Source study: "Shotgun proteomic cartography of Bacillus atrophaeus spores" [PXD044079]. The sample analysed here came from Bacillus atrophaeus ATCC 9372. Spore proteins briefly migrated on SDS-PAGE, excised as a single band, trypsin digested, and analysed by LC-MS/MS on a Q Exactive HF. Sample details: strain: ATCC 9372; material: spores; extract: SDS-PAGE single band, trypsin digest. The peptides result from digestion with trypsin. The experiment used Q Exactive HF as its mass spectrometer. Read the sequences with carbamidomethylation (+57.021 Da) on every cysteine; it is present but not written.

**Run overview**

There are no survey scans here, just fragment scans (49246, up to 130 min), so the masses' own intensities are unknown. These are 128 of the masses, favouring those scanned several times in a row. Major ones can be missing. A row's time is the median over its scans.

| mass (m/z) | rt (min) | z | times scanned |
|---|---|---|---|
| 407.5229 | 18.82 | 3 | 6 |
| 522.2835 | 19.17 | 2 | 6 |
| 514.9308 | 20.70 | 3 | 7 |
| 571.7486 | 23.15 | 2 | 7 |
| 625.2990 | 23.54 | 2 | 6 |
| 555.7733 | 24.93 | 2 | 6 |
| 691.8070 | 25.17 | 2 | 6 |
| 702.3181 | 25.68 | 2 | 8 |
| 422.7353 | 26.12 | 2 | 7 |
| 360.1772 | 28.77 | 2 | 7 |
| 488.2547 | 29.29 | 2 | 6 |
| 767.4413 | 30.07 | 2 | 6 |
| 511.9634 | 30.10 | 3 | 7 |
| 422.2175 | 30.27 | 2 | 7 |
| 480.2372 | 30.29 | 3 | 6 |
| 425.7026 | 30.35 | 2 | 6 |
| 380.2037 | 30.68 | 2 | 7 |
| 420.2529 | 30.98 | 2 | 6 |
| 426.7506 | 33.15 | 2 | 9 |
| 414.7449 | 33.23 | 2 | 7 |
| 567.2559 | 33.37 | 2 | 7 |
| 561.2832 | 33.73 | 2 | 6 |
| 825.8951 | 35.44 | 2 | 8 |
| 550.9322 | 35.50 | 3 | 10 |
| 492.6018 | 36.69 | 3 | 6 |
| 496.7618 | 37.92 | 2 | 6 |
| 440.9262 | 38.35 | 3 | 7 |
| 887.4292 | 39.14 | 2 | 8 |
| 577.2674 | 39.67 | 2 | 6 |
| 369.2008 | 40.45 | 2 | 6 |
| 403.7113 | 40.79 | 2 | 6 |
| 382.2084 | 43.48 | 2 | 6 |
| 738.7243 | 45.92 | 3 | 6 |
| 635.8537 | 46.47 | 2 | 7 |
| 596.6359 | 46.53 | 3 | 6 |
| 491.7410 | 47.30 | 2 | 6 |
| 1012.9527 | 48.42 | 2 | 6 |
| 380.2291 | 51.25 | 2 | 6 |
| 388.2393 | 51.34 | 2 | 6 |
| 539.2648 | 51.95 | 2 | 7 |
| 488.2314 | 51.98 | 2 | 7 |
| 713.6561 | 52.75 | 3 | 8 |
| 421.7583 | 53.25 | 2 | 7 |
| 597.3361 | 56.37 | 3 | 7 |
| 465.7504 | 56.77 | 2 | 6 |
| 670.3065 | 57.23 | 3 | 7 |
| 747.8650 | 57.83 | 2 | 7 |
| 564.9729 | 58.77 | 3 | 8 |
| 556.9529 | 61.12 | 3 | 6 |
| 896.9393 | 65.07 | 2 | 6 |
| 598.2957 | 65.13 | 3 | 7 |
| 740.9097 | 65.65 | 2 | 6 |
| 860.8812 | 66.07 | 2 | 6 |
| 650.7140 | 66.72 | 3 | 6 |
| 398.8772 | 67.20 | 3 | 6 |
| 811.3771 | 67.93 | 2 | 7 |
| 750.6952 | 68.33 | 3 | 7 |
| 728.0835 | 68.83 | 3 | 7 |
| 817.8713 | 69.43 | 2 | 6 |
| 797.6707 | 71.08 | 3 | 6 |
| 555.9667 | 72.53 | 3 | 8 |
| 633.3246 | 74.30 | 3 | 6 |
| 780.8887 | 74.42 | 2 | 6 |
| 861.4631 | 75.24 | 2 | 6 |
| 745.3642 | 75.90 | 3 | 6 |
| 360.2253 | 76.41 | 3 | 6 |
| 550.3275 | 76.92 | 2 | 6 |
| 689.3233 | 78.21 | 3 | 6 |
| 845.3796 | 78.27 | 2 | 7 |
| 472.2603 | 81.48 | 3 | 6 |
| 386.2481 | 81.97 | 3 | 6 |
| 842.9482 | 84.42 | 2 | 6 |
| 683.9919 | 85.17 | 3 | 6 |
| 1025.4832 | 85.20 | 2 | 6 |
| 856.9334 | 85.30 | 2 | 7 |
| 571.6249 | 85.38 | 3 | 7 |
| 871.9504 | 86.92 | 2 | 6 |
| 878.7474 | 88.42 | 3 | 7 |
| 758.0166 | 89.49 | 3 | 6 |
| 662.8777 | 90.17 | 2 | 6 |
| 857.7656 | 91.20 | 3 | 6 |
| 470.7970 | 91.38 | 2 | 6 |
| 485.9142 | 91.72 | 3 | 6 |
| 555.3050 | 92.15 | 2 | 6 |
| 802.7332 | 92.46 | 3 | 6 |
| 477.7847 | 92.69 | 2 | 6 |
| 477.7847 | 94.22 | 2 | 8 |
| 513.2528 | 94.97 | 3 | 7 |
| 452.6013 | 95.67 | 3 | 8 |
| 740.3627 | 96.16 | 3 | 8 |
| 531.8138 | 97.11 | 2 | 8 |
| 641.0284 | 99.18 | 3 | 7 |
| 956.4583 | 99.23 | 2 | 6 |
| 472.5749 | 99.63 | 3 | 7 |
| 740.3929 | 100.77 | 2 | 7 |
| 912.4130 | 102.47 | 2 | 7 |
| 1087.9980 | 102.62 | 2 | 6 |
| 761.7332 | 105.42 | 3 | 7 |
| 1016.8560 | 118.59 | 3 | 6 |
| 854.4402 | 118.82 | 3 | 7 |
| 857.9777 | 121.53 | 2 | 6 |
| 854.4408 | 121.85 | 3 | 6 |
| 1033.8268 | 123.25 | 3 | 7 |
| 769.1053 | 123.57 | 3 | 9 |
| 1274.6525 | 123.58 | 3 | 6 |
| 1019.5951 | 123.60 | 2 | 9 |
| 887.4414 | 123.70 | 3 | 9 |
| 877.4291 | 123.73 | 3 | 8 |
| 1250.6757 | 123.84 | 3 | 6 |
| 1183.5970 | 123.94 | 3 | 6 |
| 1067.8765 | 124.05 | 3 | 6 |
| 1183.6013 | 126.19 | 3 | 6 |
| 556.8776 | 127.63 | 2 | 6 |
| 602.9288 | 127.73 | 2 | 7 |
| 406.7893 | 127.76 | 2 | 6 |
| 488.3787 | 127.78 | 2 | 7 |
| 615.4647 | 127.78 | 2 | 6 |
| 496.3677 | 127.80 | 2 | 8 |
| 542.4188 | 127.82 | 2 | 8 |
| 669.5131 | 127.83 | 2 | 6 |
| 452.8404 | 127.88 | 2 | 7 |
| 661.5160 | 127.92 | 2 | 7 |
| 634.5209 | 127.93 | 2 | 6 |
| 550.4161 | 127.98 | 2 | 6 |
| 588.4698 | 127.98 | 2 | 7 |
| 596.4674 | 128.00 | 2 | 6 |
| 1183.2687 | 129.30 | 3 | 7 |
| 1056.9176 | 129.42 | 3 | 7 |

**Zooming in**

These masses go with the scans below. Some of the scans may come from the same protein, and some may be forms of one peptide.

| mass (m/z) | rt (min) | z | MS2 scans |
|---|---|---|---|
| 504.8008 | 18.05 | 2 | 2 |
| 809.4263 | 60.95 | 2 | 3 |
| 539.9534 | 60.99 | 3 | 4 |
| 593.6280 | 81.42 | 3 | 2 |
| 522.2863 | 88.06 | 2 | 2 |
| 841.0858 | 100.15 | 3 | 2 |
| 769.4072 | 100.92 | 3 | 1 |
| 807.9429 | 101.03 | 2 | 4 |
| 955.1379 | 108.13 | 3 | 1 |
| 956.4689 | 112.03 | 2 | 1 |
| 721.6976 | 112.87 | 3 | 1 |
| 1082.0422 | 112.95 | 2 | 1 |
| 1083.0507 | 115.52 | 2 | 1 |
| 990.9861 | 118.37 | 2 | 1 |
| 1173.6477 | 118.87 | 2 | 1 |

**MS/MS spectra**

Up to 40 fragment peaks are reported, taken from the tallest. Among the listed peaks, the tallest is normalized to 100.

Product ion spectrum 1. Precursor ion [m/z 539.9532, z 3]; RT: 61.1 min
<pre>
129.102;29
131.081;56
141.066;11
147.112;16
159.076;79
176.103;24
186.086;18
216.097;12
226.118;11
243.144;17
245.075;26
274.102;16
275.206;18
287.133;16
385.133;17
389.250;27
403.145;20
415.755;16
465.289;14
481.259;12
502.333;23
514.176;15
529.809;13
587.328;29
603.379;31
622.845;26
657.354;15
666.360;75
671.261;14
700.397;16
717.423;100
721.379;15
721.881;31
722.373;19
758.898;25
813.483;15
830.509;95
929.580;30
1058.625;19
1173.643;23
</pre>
First choice: TGQSADEVLNTLNKK
ID confidence: secure
Source protein: Acetate kinase (ackA, A0ABN3ZCA5)
Matched peaks:
<pre>
129.102;29 = y_1-H2O
131.081;56 = a_2
141.066;11 = b_2-H2O
147.112;16 = y_1
159.076;79 = b_2
176.103;24 = none
186.086;18 = int. GQ
216.097;12 = int. QS
226.118;11 = none
243.144;17 = int. NK
245.075;26 = int. DE
274.102;16 = int. SAD
275.206;18 = y_2
287.133;16 = b_3
385.133;17 = none
389.250;27 = y_3
403.145;20 = int. SADE
415.755;16 = y_7^2+
465.289;14 = y_8^2+
481.259;12 = none
502.333;23 = y_4
514.176;15 = none
529.809;13 = y_9^2+
587.328;29 = y_10^2+
603.379;31 = y_5
622.845;26 = y_11^2+
657.354;15 = y_12-H2O^2+
666.360;75 = y_12^2+
671.261;14 = b_7-H2O
700.397;16 = y_6-NH3
717.423;100 = y_6
721.379;15 = y_13-H2O^2+
721.881;31 = y_13-NH3^2+
722.373;19 = none
758.898;25 = y_14^2+
813.483;15 = y_7-NH3
830.509;95 = y_7
929.580;30 = y_8
1058.625;19 = y_9
1173.643;23 = y_10
</pre>

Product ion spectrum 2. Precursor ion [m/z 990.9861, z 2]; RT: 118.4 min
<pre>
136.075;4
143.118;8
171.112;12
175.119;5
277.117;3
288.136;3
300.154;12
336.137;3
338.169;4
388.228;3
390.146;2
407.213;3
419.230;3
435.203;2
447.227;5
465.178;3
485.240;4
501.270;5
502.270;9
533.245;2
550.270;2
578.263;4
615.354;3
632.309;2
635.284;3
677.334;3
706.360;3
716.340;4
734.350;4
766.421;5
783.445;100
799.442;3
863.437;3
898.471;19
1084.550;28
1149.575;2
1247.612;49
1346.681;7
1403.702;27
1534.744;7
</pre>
First choice: GLEFMGVYWDPALNNVR
ID confidence: secure
Source protein: Acetate kinase (ackA, A0ABN3ZCA5)
Matched peaks:
<pre>
136.075;4 = immonium Y
143.118;8 = a_2
171.112;12 = b_2
175.119;5 = y_1
277.117;3 = int. EF
288.136;3 = int. MGV
300.154;12 = b_3
336.137;3 = int. FMG
338.169;4 = none
388.228;3 = y_3
390.146;2 = none
407.213;3 = none
419.230;3 = a_4
435.203;2 = int. FMGV
447.227;5 = b_4
465.178;3 = int. YWD
485.240;4 = y_4-NH3
501.270;5 = none
502.270;9 = y_4
533.245;2 = none
550.270;2 = a_5
578.263;4 = b_5
615.354;3 = y_5
632.309;2 = none
635.284;3 = b_6
677.334;3 = none
706.360;3 = a_7
716.340;4 = b_7-H2O
734.350;4 = b_7
766.421;5 = y_7-NH3
783.445;100 = y_7
799.442;3 = none
863.437;3 = none
898.471;19 = y_8
1084.550;28 = y_9
1149.575;2 = none
1247.612;49 = y_10
1346.681;7 = y_11
1403.702;27 = y_12
1534.744;7 = y_13
</pre>

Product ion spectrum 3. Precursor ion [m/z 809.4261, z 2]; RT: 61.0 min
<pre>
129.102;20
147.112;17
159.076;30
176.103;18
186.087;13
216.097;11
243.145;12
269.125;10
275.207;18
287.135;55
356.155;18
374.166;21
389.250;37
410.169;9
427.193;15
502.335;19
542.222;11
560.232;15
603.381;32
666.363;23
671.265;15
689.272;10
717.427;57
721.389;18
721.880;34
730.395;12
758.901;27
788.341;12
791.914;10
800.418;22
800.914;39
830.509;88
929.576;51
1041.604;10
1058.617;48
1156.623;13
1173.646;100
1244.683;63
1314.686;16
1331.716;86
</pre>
The same neutral mass as scan 1, at another charge and at about the same time. Shared peaks include that scan's y_5, y_6, y_7, y_8, y_9, y_10, y_12^2+ and y_14^2+.
First choice: TGQSADEVLNTLNKK
ID confidence: secure
Source protein: Acetate kinase (ackA, A0ABN3ZCA5)
Matched peaks:
<pre>
129.102;20 = y_1-H2O
147.112;17 = y_1
159.076;30 = b_2
176.103;18 = none
186.087;13 = int. GQ
216.097;11 = int. QS
243.145;12 = int. NK
269.125;10 = b_3-H2O
275.207;18 = y_2
287.135;55 = b_3
356.155;18 = b_4-H2O
374.166;21 = b_4
389.250;37 = y_3
410.169;9 = none
427.193;15 = b_5-H2O
502.335;19 = y_4
542.222;11 = b_6-H2O
560.232;15 = b_6
603.381;32 = y_5
666.363;23 = y_12^2+
671.265;15 = b_7-H2O
689.272;10 = b_7
717.427;57 = y_6
721.389;18 = y_13-H2O^2+
721.880;34 = y_13-NH3^2+
730.395;12 = y_13^2+
758.901;27 = y_14^2+
788.341;12 = b_8
791.914;10 = none
800.418;22 = p-H2O^2+
800.914;39 = p-NH3^2+
830.509;88 = y_7
929.576;51 = y_8
1041.604;10 = none
1058.617;48 = y_9
1156.623;13 = y_10-NH3
1173.646;100 = y_10
1244.683;63 = y_11
1314.686;16 = y_12-NH3
1331.716;86 = y_12
</pre>

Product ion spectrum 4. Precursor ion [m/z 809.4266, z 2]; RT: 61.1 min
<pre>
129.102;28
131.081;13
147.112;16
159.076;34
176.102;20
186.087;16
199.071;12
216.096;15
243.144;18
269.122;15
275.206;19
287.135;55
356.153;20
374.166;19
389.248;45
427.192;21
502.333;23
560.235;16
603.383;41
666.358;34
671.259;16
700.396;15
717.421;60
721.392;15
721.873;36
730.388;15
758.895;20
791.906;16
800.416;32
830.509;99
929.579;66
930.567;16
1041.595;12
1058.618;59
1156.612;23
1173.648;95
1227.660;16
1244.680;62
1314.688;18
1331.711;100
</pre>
Same neutral mass as scan 1, at another charge and at about the same time. Shared peaks include that scan's y_5, y_6, y_7, y_8, y_9, y_10, y_12^2+ and y_14^2+.
First choice: TGQSADEVLNTLNKK
ID confidence: secure
Source protein: Acetate kinase (ackA, A0ABN3ZCA5)
Matched peaks:
<pre>
129.102;28 = y_1-H2O
131.081;13 = a_2
147.112;16 = y_1
159.076;34 = b_2
176.102;20 = none
186.087;16 = int. GQ
199.071;12 = none
216.096;15 = int. QS
243.144;18 = int. NK
269.122;15 = b_3-H2O
275.206;19 = y_2
287.135;55 = b_3
356.153;20 = b_4-H2O
374.166;19 = b_4
389.248;45 = y_3
427.192;21 = b_5-H2O
502.333;23 = y_4
560.235;16 = b_6
603.383;41 = y_5
666.358;34 = y_12^2+
671.259;16 = b_7-H2O
700.396;15 = y_6-NH3
717.421;60 = y_6
721.392;15 = y_13-H2O^2+
721.873;36 = y_13-NH3^2+
730.388;15 = y_13^2+
758.895;20 = y_14^2+
791.906;16 = none
800.416;32 = p-H2O^2+
830.509;99 = y_7
929.579;66 = y_8
930.567;16 = none
1041.595;12 = y_9-NH3
1058.618;59 = y_9
1156.612;23 = y_10-NH3
1173.648;95 = y_10
1227.660;16 = y_11-NH3
1244.680;62 = y_11
1314.688;18 = y_12-NH3
1331.711;100 = y_12
</pre>

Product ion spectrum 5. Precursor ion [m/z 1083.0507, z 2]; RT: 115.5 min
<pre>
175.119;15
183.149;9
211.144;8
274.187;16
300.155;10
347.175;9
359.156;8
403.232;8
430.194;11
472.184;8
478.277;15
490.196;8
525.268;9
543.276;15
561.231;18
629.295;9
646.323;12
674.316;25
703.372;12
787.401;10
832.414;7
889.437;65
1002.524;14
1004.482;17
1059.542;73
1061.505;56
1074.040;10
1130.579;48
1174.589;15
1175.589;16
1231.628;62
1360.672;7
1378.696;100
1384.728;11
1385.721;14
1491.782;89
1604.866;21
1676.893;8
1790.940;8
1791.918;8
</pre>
First choice: MSGVDAIIFTAGIGENSVEVR
ID confidence: secure
Source protein: Acetate kinase (ackA, A0ABN3ZCA5)
Matched peaks:
<pre>
175.119;15 = y_1
183.149;9 = none
211.144;8 = none
274.187;16 = y_2
300.155;10 = int. DAI
347.175;9 = none
359.156;8 = int. SGVD
403.232;8 = y_3
430.194;11 = int. ENSV
472.184;8 = b_5-H2O
478.277;15 = none
490.196;8 = b_5
525.268;9 = none
543.276;15 = none
561.231;18 = b_6
629.295;9 = none
646.323;12 = a_7
674.316;25 = b_7
703.372;12 = y_6
787.401;10 = b_8
832.414;7 = y_7
889.437;65 = y_8
1002.524;14 = y_9
1004.482;17 = none
1059.542;73 = y_10
1061.505;56 = none
1074.040;10 = p-H2O^2+
1130.579;48 = y_11
1174.589;15 = none
1175.589;16 = none
1231.628;62 = y_12
1360.672;7 = none
1378.696;100 = y_13
1384.728;11 = none
1385.721;14 = none
1491.782;89 = y_14
1604.866;21 = y_15
1676.893;8 = none
1790.940;8 = y_17
1791.918;8 = none
</pre>

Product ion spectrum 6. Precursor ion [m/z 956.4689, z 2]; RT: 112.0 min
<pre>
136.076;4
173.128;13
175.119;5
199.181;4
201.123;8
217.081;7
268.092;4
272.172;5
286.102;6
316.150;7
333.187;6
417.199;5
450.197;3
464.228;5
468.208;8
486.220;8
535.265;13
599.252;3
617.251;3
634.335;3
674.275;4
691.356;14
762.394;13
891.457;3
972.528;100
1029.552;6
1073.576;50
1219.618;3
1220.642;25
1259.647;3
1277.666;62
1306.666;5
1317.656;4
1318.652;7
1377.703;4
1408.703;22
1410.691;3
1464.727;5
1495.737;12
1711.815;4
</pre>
First choice: SIDTSMGFTPLAGVAMGTR
ID confidence: secure
Source protein: Acetate kinase (ackA, A0ABN3ZCA5)
Matched peaks:
<pre>
136.076;4 = none
173.128;13 = a_2
175.119;5 = y_1
199.181;4 = none
201.123;8 = b_2
217.081;7 = int. DT
268.092;4 = none
272.172;5 = none
286.102;6 = none
316.150;7 = b_3
333.187;6 = y_3
417.199;5 = b_4
450.197;3 = none
464.228;5 = y_4
468.208;8 = none
486.220;8 = b_5-H2O
535.265;13 = y_5
599.252;3 = none
617.251;3 = none
634.335;3 = y_6
674.275;4 = b_7-H2O
691.356;14 = y_7
762.394;13 = y_8
891.457;3 = none
972.528;100 = y_10
1029.552;6 = none
1073.576;50 = y_11
1219.618;3 = none
1220.642;25 = y_12
1259.647;3 = y_13-H2O
1277.666;62 = y_13
1306.666;5 = none
1317.656;4 = none
1318.652;7 = none
1377.703;4 = none
1408.703;22 = y_14
1410.691;3 = none
1464.727;5 = none
1495.737;12 = y_15
1711.815;4 = y_17
</pre>

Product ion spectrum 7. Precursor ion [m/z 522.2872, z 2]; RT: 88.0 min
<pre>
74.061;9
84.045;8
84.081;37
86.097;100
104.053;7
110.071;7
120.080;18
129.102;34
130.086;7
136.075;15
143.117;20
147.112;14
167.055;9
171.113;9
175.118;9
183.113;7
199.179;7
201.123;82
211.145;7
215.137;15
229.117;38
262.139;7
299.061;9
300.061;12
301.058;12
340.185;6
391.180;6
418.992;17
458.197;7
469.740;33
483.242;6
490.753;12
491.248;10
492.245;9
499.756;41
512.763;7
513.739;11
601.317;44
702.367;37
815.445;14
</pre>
First choice: DLITPLEDK
ID confidence: secure
Source protein: Riboflavin biosynthesis protein (BATR1942_06140, A0ABM5LWB9)
Matched peaks:
<pre>
74.061;9 = immonium T
84.045;8 = immonium E-H2O
84.081;37 = immonium K-NH3
86.097;100 = immonium L/I
104.053;7 = none
110.071;7 = none
120.080;18 = none
129.102;34 = y_1-H2O
130.086;7 = y_1-NH3
136.075;15 = none
143.117;20 = none
147.112;14 = y_1
167.055;9 = none
171.113;9 = none
175.118;9 = none
183.113;7 = none
199.179;7 = none
201.123;82 = a_2
211.145;7 = int. PL
215.137;15 = int. IT
229.117;38 = b_2
262.139;7 = y_2
299.061;9 = none
300.061;12 = none
301.058;12 = none
340.185;6 = int. PLE
391.180;6 = y_3
418.992;17 = none
458.197;7 = none
469.740;33 = none
483.242;6 = none
490.753;12 = none
491.248;10 = none
492.245;9 = none
499.756;41 = none
512.763;7 = none
513.739;11 = none
601.317;44 = y_5
702.367;37 = y_6
815.445;14 = y_7
</pre>

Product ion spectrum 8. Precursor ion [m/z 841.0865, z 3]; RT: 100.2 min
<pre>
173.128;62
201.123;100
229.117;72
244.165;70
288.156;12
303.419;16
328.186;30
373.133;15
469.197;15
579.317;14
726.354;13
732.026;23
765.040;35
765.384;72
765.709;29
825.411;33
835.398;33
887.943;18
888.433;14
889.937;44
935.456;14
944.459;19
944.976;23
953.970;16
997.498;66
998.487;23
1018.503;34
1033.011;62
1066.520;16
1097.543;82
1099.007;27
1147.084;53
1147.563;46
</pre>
First choice: DIVEASKEGNERAETALEVFASR
ID confidence: probable
Source protein: Acetate kinase (ackA, A0ABN3ZCA5)
Matched peaks:
<pre>
173.128;62 = none
201.123;100 = a_2
229.117;72 = b_2
244.165;70 = none
288.156;12 = none
303.419;16 = none
328.186;30 = b_3
373.133;15 = none
469.197;15 = none
579.317;14 = y_5
726.354;13 = b_7-NH3
732.026;23 = y_20^3+
765.040;35 = none
765.384;72 = none
765.709;29 = none
825.411;33 = y_15^2+
835.398;33 = p-NH3^3+
887.943;18 = none
888.433;14 = none
889.937;44 = y_16^2+
935.456;14 = none
944.459;19 = none
944.976;23 = y_17-H2O^2+
953.970;16 = y_17^2+
997.498;66 = y_18^2+
998.487;23 = none
1018.503;34 = none
1033.011;62 = y_19^2+
1066.520;16 = none
1097.543;82 = y_20^2+
1099.007;27 = none
1147.084;53 = y_21^2+
1147.563;46 = none
</pre>

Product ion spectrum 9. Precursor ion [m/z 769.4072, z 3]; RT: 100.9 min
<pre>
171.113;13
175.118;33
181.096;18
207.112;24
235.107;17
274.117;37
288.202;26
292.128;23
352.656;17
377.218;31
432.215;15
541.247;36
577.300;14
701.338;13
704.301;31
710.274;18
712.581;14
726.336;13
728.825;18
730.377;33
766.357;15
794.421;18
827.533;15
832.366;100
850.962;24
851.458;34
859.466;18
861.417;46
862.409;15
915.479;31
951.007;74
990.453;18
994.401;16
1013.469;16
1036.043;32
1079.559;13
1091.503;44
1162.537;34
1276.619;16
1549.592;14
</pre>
First choice: FSGIAELTEQIEKDKQEAIR as its M+1 isotope
ID confidence: secure
Source protein: Riboflavin biosynthesis protein (BATR1942_06140, A0ABM5LWB9)
Matched peaks:
<pre>
171.113;13 = none
175.118;33 = y_1
181.096;18 = none
207.112;24 = a_2
235.107;17 = b_2
274.117;37 = b_3-H2O
288.202;26 = y_2
292.128;23 = b_3
352.656;17 = none
377.218;31 = none
432.215;15 = none
541.247;36 = none
577.300;14 = none
701.338;13 = none
704.301;31 = none
710.274;18 = none
712.581;14 = none
726.336;13 = none
728.825;18 = none
730.377;33 = none
766.357;15 = none
794.421;18 = y_13^2+
827.533;15 = none
832.366;100 = none
850.962;24 = y_14^2+
851.458;34 = y_14^2+ 13C
859.466;18 = y_7
861.417;46 = none
862.409;15 = none
915.479;31 = y_15^2+
951.007;74 = y_16^2+
990.453;18 = none
994.401;16 = none
1013.469;16 = none
1036.043;32 = y_18^2+
1079.559;13 = y_19^2+
1091.503;44 = none
1162.537;34 = none
1276.619;16 = none
1549.592;14 = none
</pre>

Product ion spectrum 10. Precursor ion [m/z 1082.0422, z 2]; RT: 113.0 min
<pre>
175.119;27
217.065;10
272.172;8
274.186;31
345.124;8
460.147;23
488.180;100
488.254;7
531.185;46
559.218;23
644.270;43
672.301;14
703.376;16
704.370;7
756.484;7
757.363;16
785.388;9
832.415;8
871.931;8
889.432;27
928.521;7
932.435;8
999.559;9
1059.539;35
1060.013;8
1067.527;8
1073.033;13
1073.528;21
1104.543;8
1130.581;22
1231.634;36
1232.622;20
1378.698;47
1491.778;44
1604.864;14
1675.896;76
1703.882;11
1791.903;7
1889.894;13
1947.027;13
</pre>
Compared with scan 5, the neutral mass is about 2.02 Da lighter. Shared peaks include scan 5's y_7, y_8, y_10, y_11, y_12, y_13, y_14 and y_15. Shifted by that mass: scan 5's b_5 to 488.180, b_6 to 559.218, b_7 to 672.301, b_8 to 785.388.
First choice: M(+15.99)S(-18.01)GVDAIIFTAGIGENSVEVR
ID confidence: favoured
Other contenders: M(+15.99)SGVD(-18.01)AIIFTAGIGENSVEVR, outside chance
Source protein: Acetate kinase (ackA, A0ABN3ZCA5)
Matched peaks, taking the likeliest candidate:
<pre>
175.119;27 = y_1
217.065;10 = b_2
272.172;8 = none
274.186;31 = y_2
345.124;8 = none
460.147;23 = none
488.180;100 = b_5
488.254;7 = none
531.185;46 = none
559.218;23 = b_6
644.270;43 = none
672.301;14 = b_7
703.376;16 = y_6
704.370;7 = none
756.484;7 = none
757.363;16 = none
785.388;9 = b_8
832.415;8 = y_7
871.931;8 = none
889.432;27 = y_8
928.521;7 = none
932.435;8 = none
999.559;9 = none
1059.539;35 = y_10
1060.013;8 = none
1067.527;8 = none
1073.033;13 = p-H2O^2+
1073.528;21 = p-NH3^2+
1104.543;8 = b_11
1130.581;22 = y_11
1231.634;36 = y_12
1232.622;20 = none
1378.698;47 = y_13
1491.778;44 = y_14
1604.864;14 = y_15
1675.896;76 = y_16
1703.882;11 = none
1791.903;7 = none
1889.894;13 = b_19
1947.027;13 = y_19
</pre>

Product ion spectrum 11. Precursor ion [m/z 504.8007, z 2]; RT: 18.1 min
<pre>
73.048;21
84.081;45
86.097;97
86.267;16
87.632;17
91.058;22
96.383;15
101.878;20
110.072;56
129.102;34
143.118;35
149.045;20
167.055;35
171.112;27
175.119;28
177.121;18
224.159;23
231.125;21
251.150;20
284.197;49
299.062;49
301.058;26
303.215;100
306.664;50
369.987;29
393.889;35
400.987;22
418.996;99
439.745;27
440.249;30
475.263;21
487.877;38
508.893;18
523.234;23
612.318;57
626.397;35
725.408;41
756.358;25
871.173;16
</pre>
First choice: GIIIHGDKR
ID confidence: secure
Source protein: Riboflavin biosynthesis protein (BATR1942_06140, A0ABM5LWB9)
Matched peaks:
<pre>
73.048;21 = none
84.081;45 = immonium K-NH3
86.097;97 = immonium L/I
86.267;16 = none
87.632;17 = none
91.058;22 = none
96.383;15 = none
101.878;20 = none
110.072;56 = immonium H
129.102;34 = none
143.118;35 = a_2
149.045;20 = none
167.055;35 = none
171.112;27 = b_2
175.119;28 = y_1
177.121;18 = none
224.159;23 = none
231.125;21 = none
251.150;20 = int. IH
284.197;49 = b_3
299.062;49 = none
301.058;26 = none
303.215;100 = y_2
306.664;50 = y_5^2+
369.987;29 = none
393.889;35 = none
400.987;22 = none
418.996;99 = none
439.745;27 = none
440.249;30 = none
475.263;21 = y_4
487.877;38 = none
508.893;18 = none
523.234;23 = none
612.318;57 = y_5
626.397;35 = none
725.408;41 = y_6
756.358;25 = none
871.173;16 = none
</pre>

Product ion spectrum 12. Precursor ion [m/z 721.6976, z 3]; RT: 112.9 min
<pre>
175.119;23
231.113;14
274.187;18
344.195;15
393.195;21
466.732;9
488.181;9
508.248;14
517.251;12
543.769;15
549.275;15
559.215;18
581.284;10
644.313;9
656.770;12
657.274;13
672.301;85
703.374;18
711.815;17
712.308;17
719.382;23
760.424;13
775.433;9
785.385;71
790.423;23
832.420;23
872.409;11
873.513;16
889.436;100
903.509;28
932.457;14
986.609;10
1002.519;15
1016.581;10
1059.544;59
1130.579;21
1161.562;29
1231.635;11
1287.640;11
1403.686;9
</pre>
Relative to scan 5, the neutral mass is about 2.02 Da lighter. Recurring here: that scan's y_2, y_6, y_7, y_8, y_9, y_10, y_11 and y_12. Shifted by that mass: scan 5's b_5 to 488.181, b_6 to 559.215, b_7 to 672.301, b_8 to 785.385.
First choice: M(+15.99)SGVD(-18.01)AIIFTAGIGENSVEVR
ID confidence: uncertain
Other contenders: M(+15.99)S(-18.01)GVDAIIFTAGIGENSVEVR, outside chance
Source protein: Acetate kinase (ackA, A0ABN3ZCA5)
Matched peaks, taking the likeliest candidate:
<pre>
175.119;23 = y_1
231.113;14 = none
274.187;18 = y_2
344.195;15 = none
393.195;21 = none
466.732;9 = none
488.181;9 = b_5
508.248;14 = none
517.251;12 = none
543.769;15 = none
549.275;15 = none
559.215;18 = b_6
581.284;10 = none
644.313;9 = none
656.770;12 = none
657.274;13 = none
672.301;85 = b_7
703.374;18 = y_6
711.815;17 = none
712.308;17 = none
719.382;23 = none
760.424;13 = none
775.433;9 = none
785.385;71 = b_8
790.423;23 = none
832.420;23 = y_7
872.409;11 = y_8-NH3
873.513;16 = none
889.436;100 = y_8
903.509;28 = none
932.457;14 = b_9
986.609;10 = none
1002.519;15 = y_9
1016.581;10 = none
1059.544;59 = y_10
1130.579;21 = y_11
1161.562;29 = b_12
1231.635;11 = y_12
1287.640;11 = none
1403.686;9 = none
</pre>

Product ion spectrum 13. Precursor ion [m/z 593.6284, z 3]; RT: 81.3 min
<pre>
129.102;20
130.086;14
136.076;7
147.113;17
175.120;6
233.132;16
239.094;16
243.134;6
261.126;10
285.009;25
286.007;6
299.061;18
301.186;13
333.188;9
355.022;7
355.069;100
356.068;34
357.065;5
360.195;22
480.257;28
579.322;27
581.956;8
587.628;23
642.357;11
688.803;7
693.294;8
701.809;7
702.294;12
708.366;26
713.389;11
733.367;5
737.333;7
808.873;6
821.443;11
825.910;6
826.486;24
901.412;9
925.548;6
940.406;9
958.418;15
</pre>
First choice: EGNERAETALEVFASR
ID confidence: probable
Source protein: Acetate kinase (ackA, A0ABN3ZCA5)
Matched peaks:
<pre>
129.102;20 = none
130.086;14 = none
136.076;7 = none
147.113;17 = none
175.120;6 = y_1
233.132;16 = none
239.094;16 = none
243.134;6 = none
261.126;10 = none
285.009;25 = none
286.007;6 = none
299.061;18 = none
301.186;13 = none
333.188;9 = y_3
355.022;7 = none
355.069;100 = none
356.068;34 = none
357.065;5 = none
360.195;22 = none
480.257;28 = y_4
579.322;27 = y_5
581.956;8 = none
587.628;23 = p-H2O^3+
642.357;11 = none
688.803;7 = none
693.294;8 = none
701.809;7 = none
702.294;12 = none
708.366;26 = y_6
713.389;11 = none
733.367;5 = none
737.333;7 = none
808.873;6 = none
821.443;11 = y_7
825.910;6 = none
826.486;24 = none
901.412;9 = none
925.548;6 = none
940.406;9 = b_9-H2O
958.418;15 = b_9
</pre>

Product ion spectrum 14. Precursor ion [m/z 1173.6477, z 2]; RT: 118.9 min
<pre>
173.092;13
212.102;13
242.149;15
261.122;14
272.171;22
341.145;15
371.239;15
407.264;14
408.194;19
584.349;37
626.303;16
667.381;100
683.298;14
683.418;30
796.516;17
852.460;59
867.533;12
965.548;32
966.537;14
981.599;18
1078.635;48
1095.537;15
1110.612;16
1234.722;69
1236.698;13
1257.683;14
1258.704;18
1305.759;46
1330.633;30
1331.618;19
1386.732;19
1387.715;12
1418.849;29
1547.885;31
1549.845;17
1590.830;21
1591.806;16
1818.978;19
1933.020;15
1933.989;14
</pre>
First choice: TALQNGDVELAGVLLGQPYFIK
ID confidence: probable
Source protein: Riboflavin biosynthesis protein (BATR1942_06140, A0ABM5LWB9)
Matched peaks:
<pre>
173.092;13 = b_2
212.102;13 = none
242.149;15 = int. LQ
261.122;14 = int. PY
272.171;22 = none
341.145;15 = none
371.239;15 = none
407.264;14 = y_3
408.194;19 = int. PYF
584.349;37 = none
626.303;16 = none
667.381;100 = y_5
683.298;14 = b_7-NH3
683.418;30 = none
796.516;17 = none
852.460;59 = y_7
867.533;12 = none
965.548;32 = y_8
966.537;14 = none
981.599;18 = none
1078.635;48 = y_9
1095.537;15 = b_11-NH3
1110.612;16 = none
1234.722;69 = y_11
1236.698;13 = none
1257.683;14 = none
1258.704;18 = none
1305.759;46 = y_12
1330.633;30 = none
1331.618;19 = none
1386.732;19 = none
1387.715;12 = none
1418.849;29 = y_13
1547.885;31 = y_14
1549.845;17 = none
1590.830;21 = none
1591.806;16 = none
1818.978;19 = y_17
1933.020;15 = y_18
1933.989;14 = none
</pre>

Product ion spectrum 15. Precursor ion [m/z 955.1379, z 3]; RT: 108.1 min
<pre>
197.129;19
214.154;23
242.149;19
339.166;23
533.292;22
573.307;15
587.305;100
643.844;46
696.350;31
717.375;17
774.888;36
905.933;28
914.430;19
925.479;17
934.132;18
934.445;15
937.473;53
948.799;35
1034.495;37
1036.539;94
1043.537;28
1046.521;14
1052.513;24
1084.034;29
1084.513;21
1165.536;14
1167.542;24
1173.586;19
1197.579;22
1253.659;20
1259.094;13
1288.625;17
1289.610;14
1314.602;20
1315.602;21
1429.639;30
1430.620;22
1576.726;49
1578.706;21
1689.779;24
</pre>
First choice: RPEQPSIEVHLFDFDQEVYGESIK as its M+1 isotope
ID confidence: secure
Source protein: Riboflavin biosynthesis protein (BATR1942_06140, A0ABM5LWB9)
Matched peaks:
<pre>
197.129;19 = none
214.154;23 = none
242.149;19 = none
339.166;23 = b_6-H2O^2+
533.292;22 = y_5
573.307;15 = none
587.305;100 = b_10^2+
643.844;46 = b_11^2+
696.350;31 = y_6
717.375;17 = b_12^2+
774.888;36 = b_13^2+
905.933;28 = b_15^2+
914.430;19 = none
925.479;17 = none
934.132;18 = none
934.445;15 = none
937.473;53 = b_8
948.799;35 = p-H2O^3+
1034.495;37 = b_17^2+
1036.539;94 = b_9
1043.537;28 = none
1046.521;14 = none
1052.513;24 = y_9
1084.034;29 = b_18^2+
1084.513;21 = y_18^2+
1165.536;14 = b_19^2+
1167.542;24 = y_10
1173.586;19 = b_10
1197.579;22 = none
1253.659;20 = none
1259.094;13 = none
1288.625;17 = none
1289.610;14 = none
1314.602;20 = y_11
1315.602;21 = y_11 13C
1429.639;30 = y_12
1430.620;22 = none
1576.726;49 = y_13
1578.706;21 = none
1689.779;24 = y_14
</pre>

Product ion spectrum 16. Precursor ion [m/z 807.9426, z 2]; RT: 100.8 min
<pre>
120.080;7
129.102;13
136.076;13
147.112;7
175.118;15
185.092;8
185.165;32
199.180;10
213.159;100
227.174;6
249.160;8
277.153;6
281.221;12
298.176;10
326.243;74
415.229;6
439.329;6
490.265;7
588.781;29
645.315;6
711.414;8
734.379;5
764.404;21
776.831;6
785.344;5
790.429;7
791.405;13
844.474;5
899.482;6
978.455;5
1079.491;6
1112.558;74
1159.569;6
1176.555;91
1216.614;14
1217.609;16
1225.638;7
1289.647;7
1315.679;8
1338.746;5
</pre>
First choice: VIIIPTDEEVM(+15.99)IAR
ID confidence: secure
Source protein: Acetate kinase (ackA, A0ABN3ZCA5)
Matched peaks:
<pre>
120.080;7 = none
129.102;13 = none
136.076;13 = none
147.112;7 = none
175.118;15 = y_1
185.092;8 = none
185.165;32 = a_2
199.180;10 = int. II-CO
213.159;100 = b_2
227.174;6 = int. II
249.160;8 = none
277.153;6 = none
281.221;12 = none
298.176;10 = none
326.243;74 = b_3
415.229;6 = none
439.329;6 = b_4
490.265;7 = none
588.781;29 = y_10^2+
645.315;6 = y_11^2+
711.414;8 = none
734.379;5 = y_6
764.404;21 = none
776.831;6 = none
785.344;5 = none
790.429;7 = none
791.405;13 = none
844.474;5 = none
899.482;6 = none
978.455;5 = y_8
1079.491;6 = y_9
1112.558;74 = y_10-CH4SO
1159.569;6 = none
1176.555;91 = y_10
1216.614;14 = none
1217.609;16 = none
1225.638;7 = y_11-CH4SO
1289.647;7 = y_11
1315.679;8 = none
1338.746;5 = none
</pre>

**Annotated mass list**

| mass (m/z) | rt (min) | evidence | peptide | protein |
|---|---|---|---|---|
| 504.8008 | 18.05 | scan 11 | GIIIHGDKR | Riboflavin biosynthesis protein (A0ABM5LWB9) |
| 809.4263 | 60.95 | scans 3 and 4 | TGQSADEVLNTLNKK | ackA |
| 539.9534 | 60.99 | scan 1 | TGQSADEVLNTLNKK | ackA |
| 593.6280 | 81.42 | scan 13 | EGNERAETALEVFASR | ackA |
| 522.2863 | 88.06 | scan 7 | DLITPLEDK | Riboflavin biosynthesis protein (A0ABM5LWB9) |
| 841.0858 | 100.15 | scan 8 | DIVEASKEGNERAETALEVFASR | ackA |
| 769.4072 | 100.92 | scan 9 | FSGIAELTEQIEKDKQEAIR as its M+1 isotope | Riboflavin biosynthesis protein (A0ABM5LWB9) |
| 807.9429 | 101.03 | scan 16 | VIIIPTDEEVM(+15.99)IAR | ackA |
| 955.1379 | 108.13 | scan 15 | RPEQPSIEVHLFDFDQEVYGESIK as its M+1 isotope | Riboflavin biosynthesis protein (A0ABM5LWB9) |
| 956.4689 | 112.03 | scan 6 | SIDTSMGFTPLAGVAMGTR | ackA |
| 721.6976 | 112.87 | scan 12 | M(+15.99)SGVD(-18.01)AIIFTAGIGENSVEVR (site uncertain) | ackA |
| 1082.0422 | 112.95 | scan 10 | M(+15.99)S(-18.01)GVDAIIFTAGIGENSVEVR (site uncertain) | ackA |
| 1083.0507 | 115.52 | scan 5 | MSGVDAIIFTAGIGENSVEVR | ackA |
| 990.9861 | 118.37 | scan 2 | GLEFMGVYWDPALNNVR | ackA |
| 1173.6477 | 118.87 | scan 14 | TALQNGDVELAGVLLGQPYFIK | Riboflavin biosynthesis protein (A0ABM5LWB9) |

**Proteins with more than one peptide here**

- Scans 1, 2, 3, 4, 5, 6, 8, 10, 12, 13 and 16: 7 peptides of Acetate kinase (ackA, A0ABN3ZCA5). These scans cover residues 221-239, 255-269, 284-306, 318-338, 344-360 and 375-388 of its 395 residues.
- Scans 7, 9, 11, 14 and 15: 5 peptides of Riboflavin biosynthesis protein (BATR1942_06140, A0ABM5LWB9). These scans cover residues 73-81, 172-202, 254-277 and 290-309 of its 318 residues.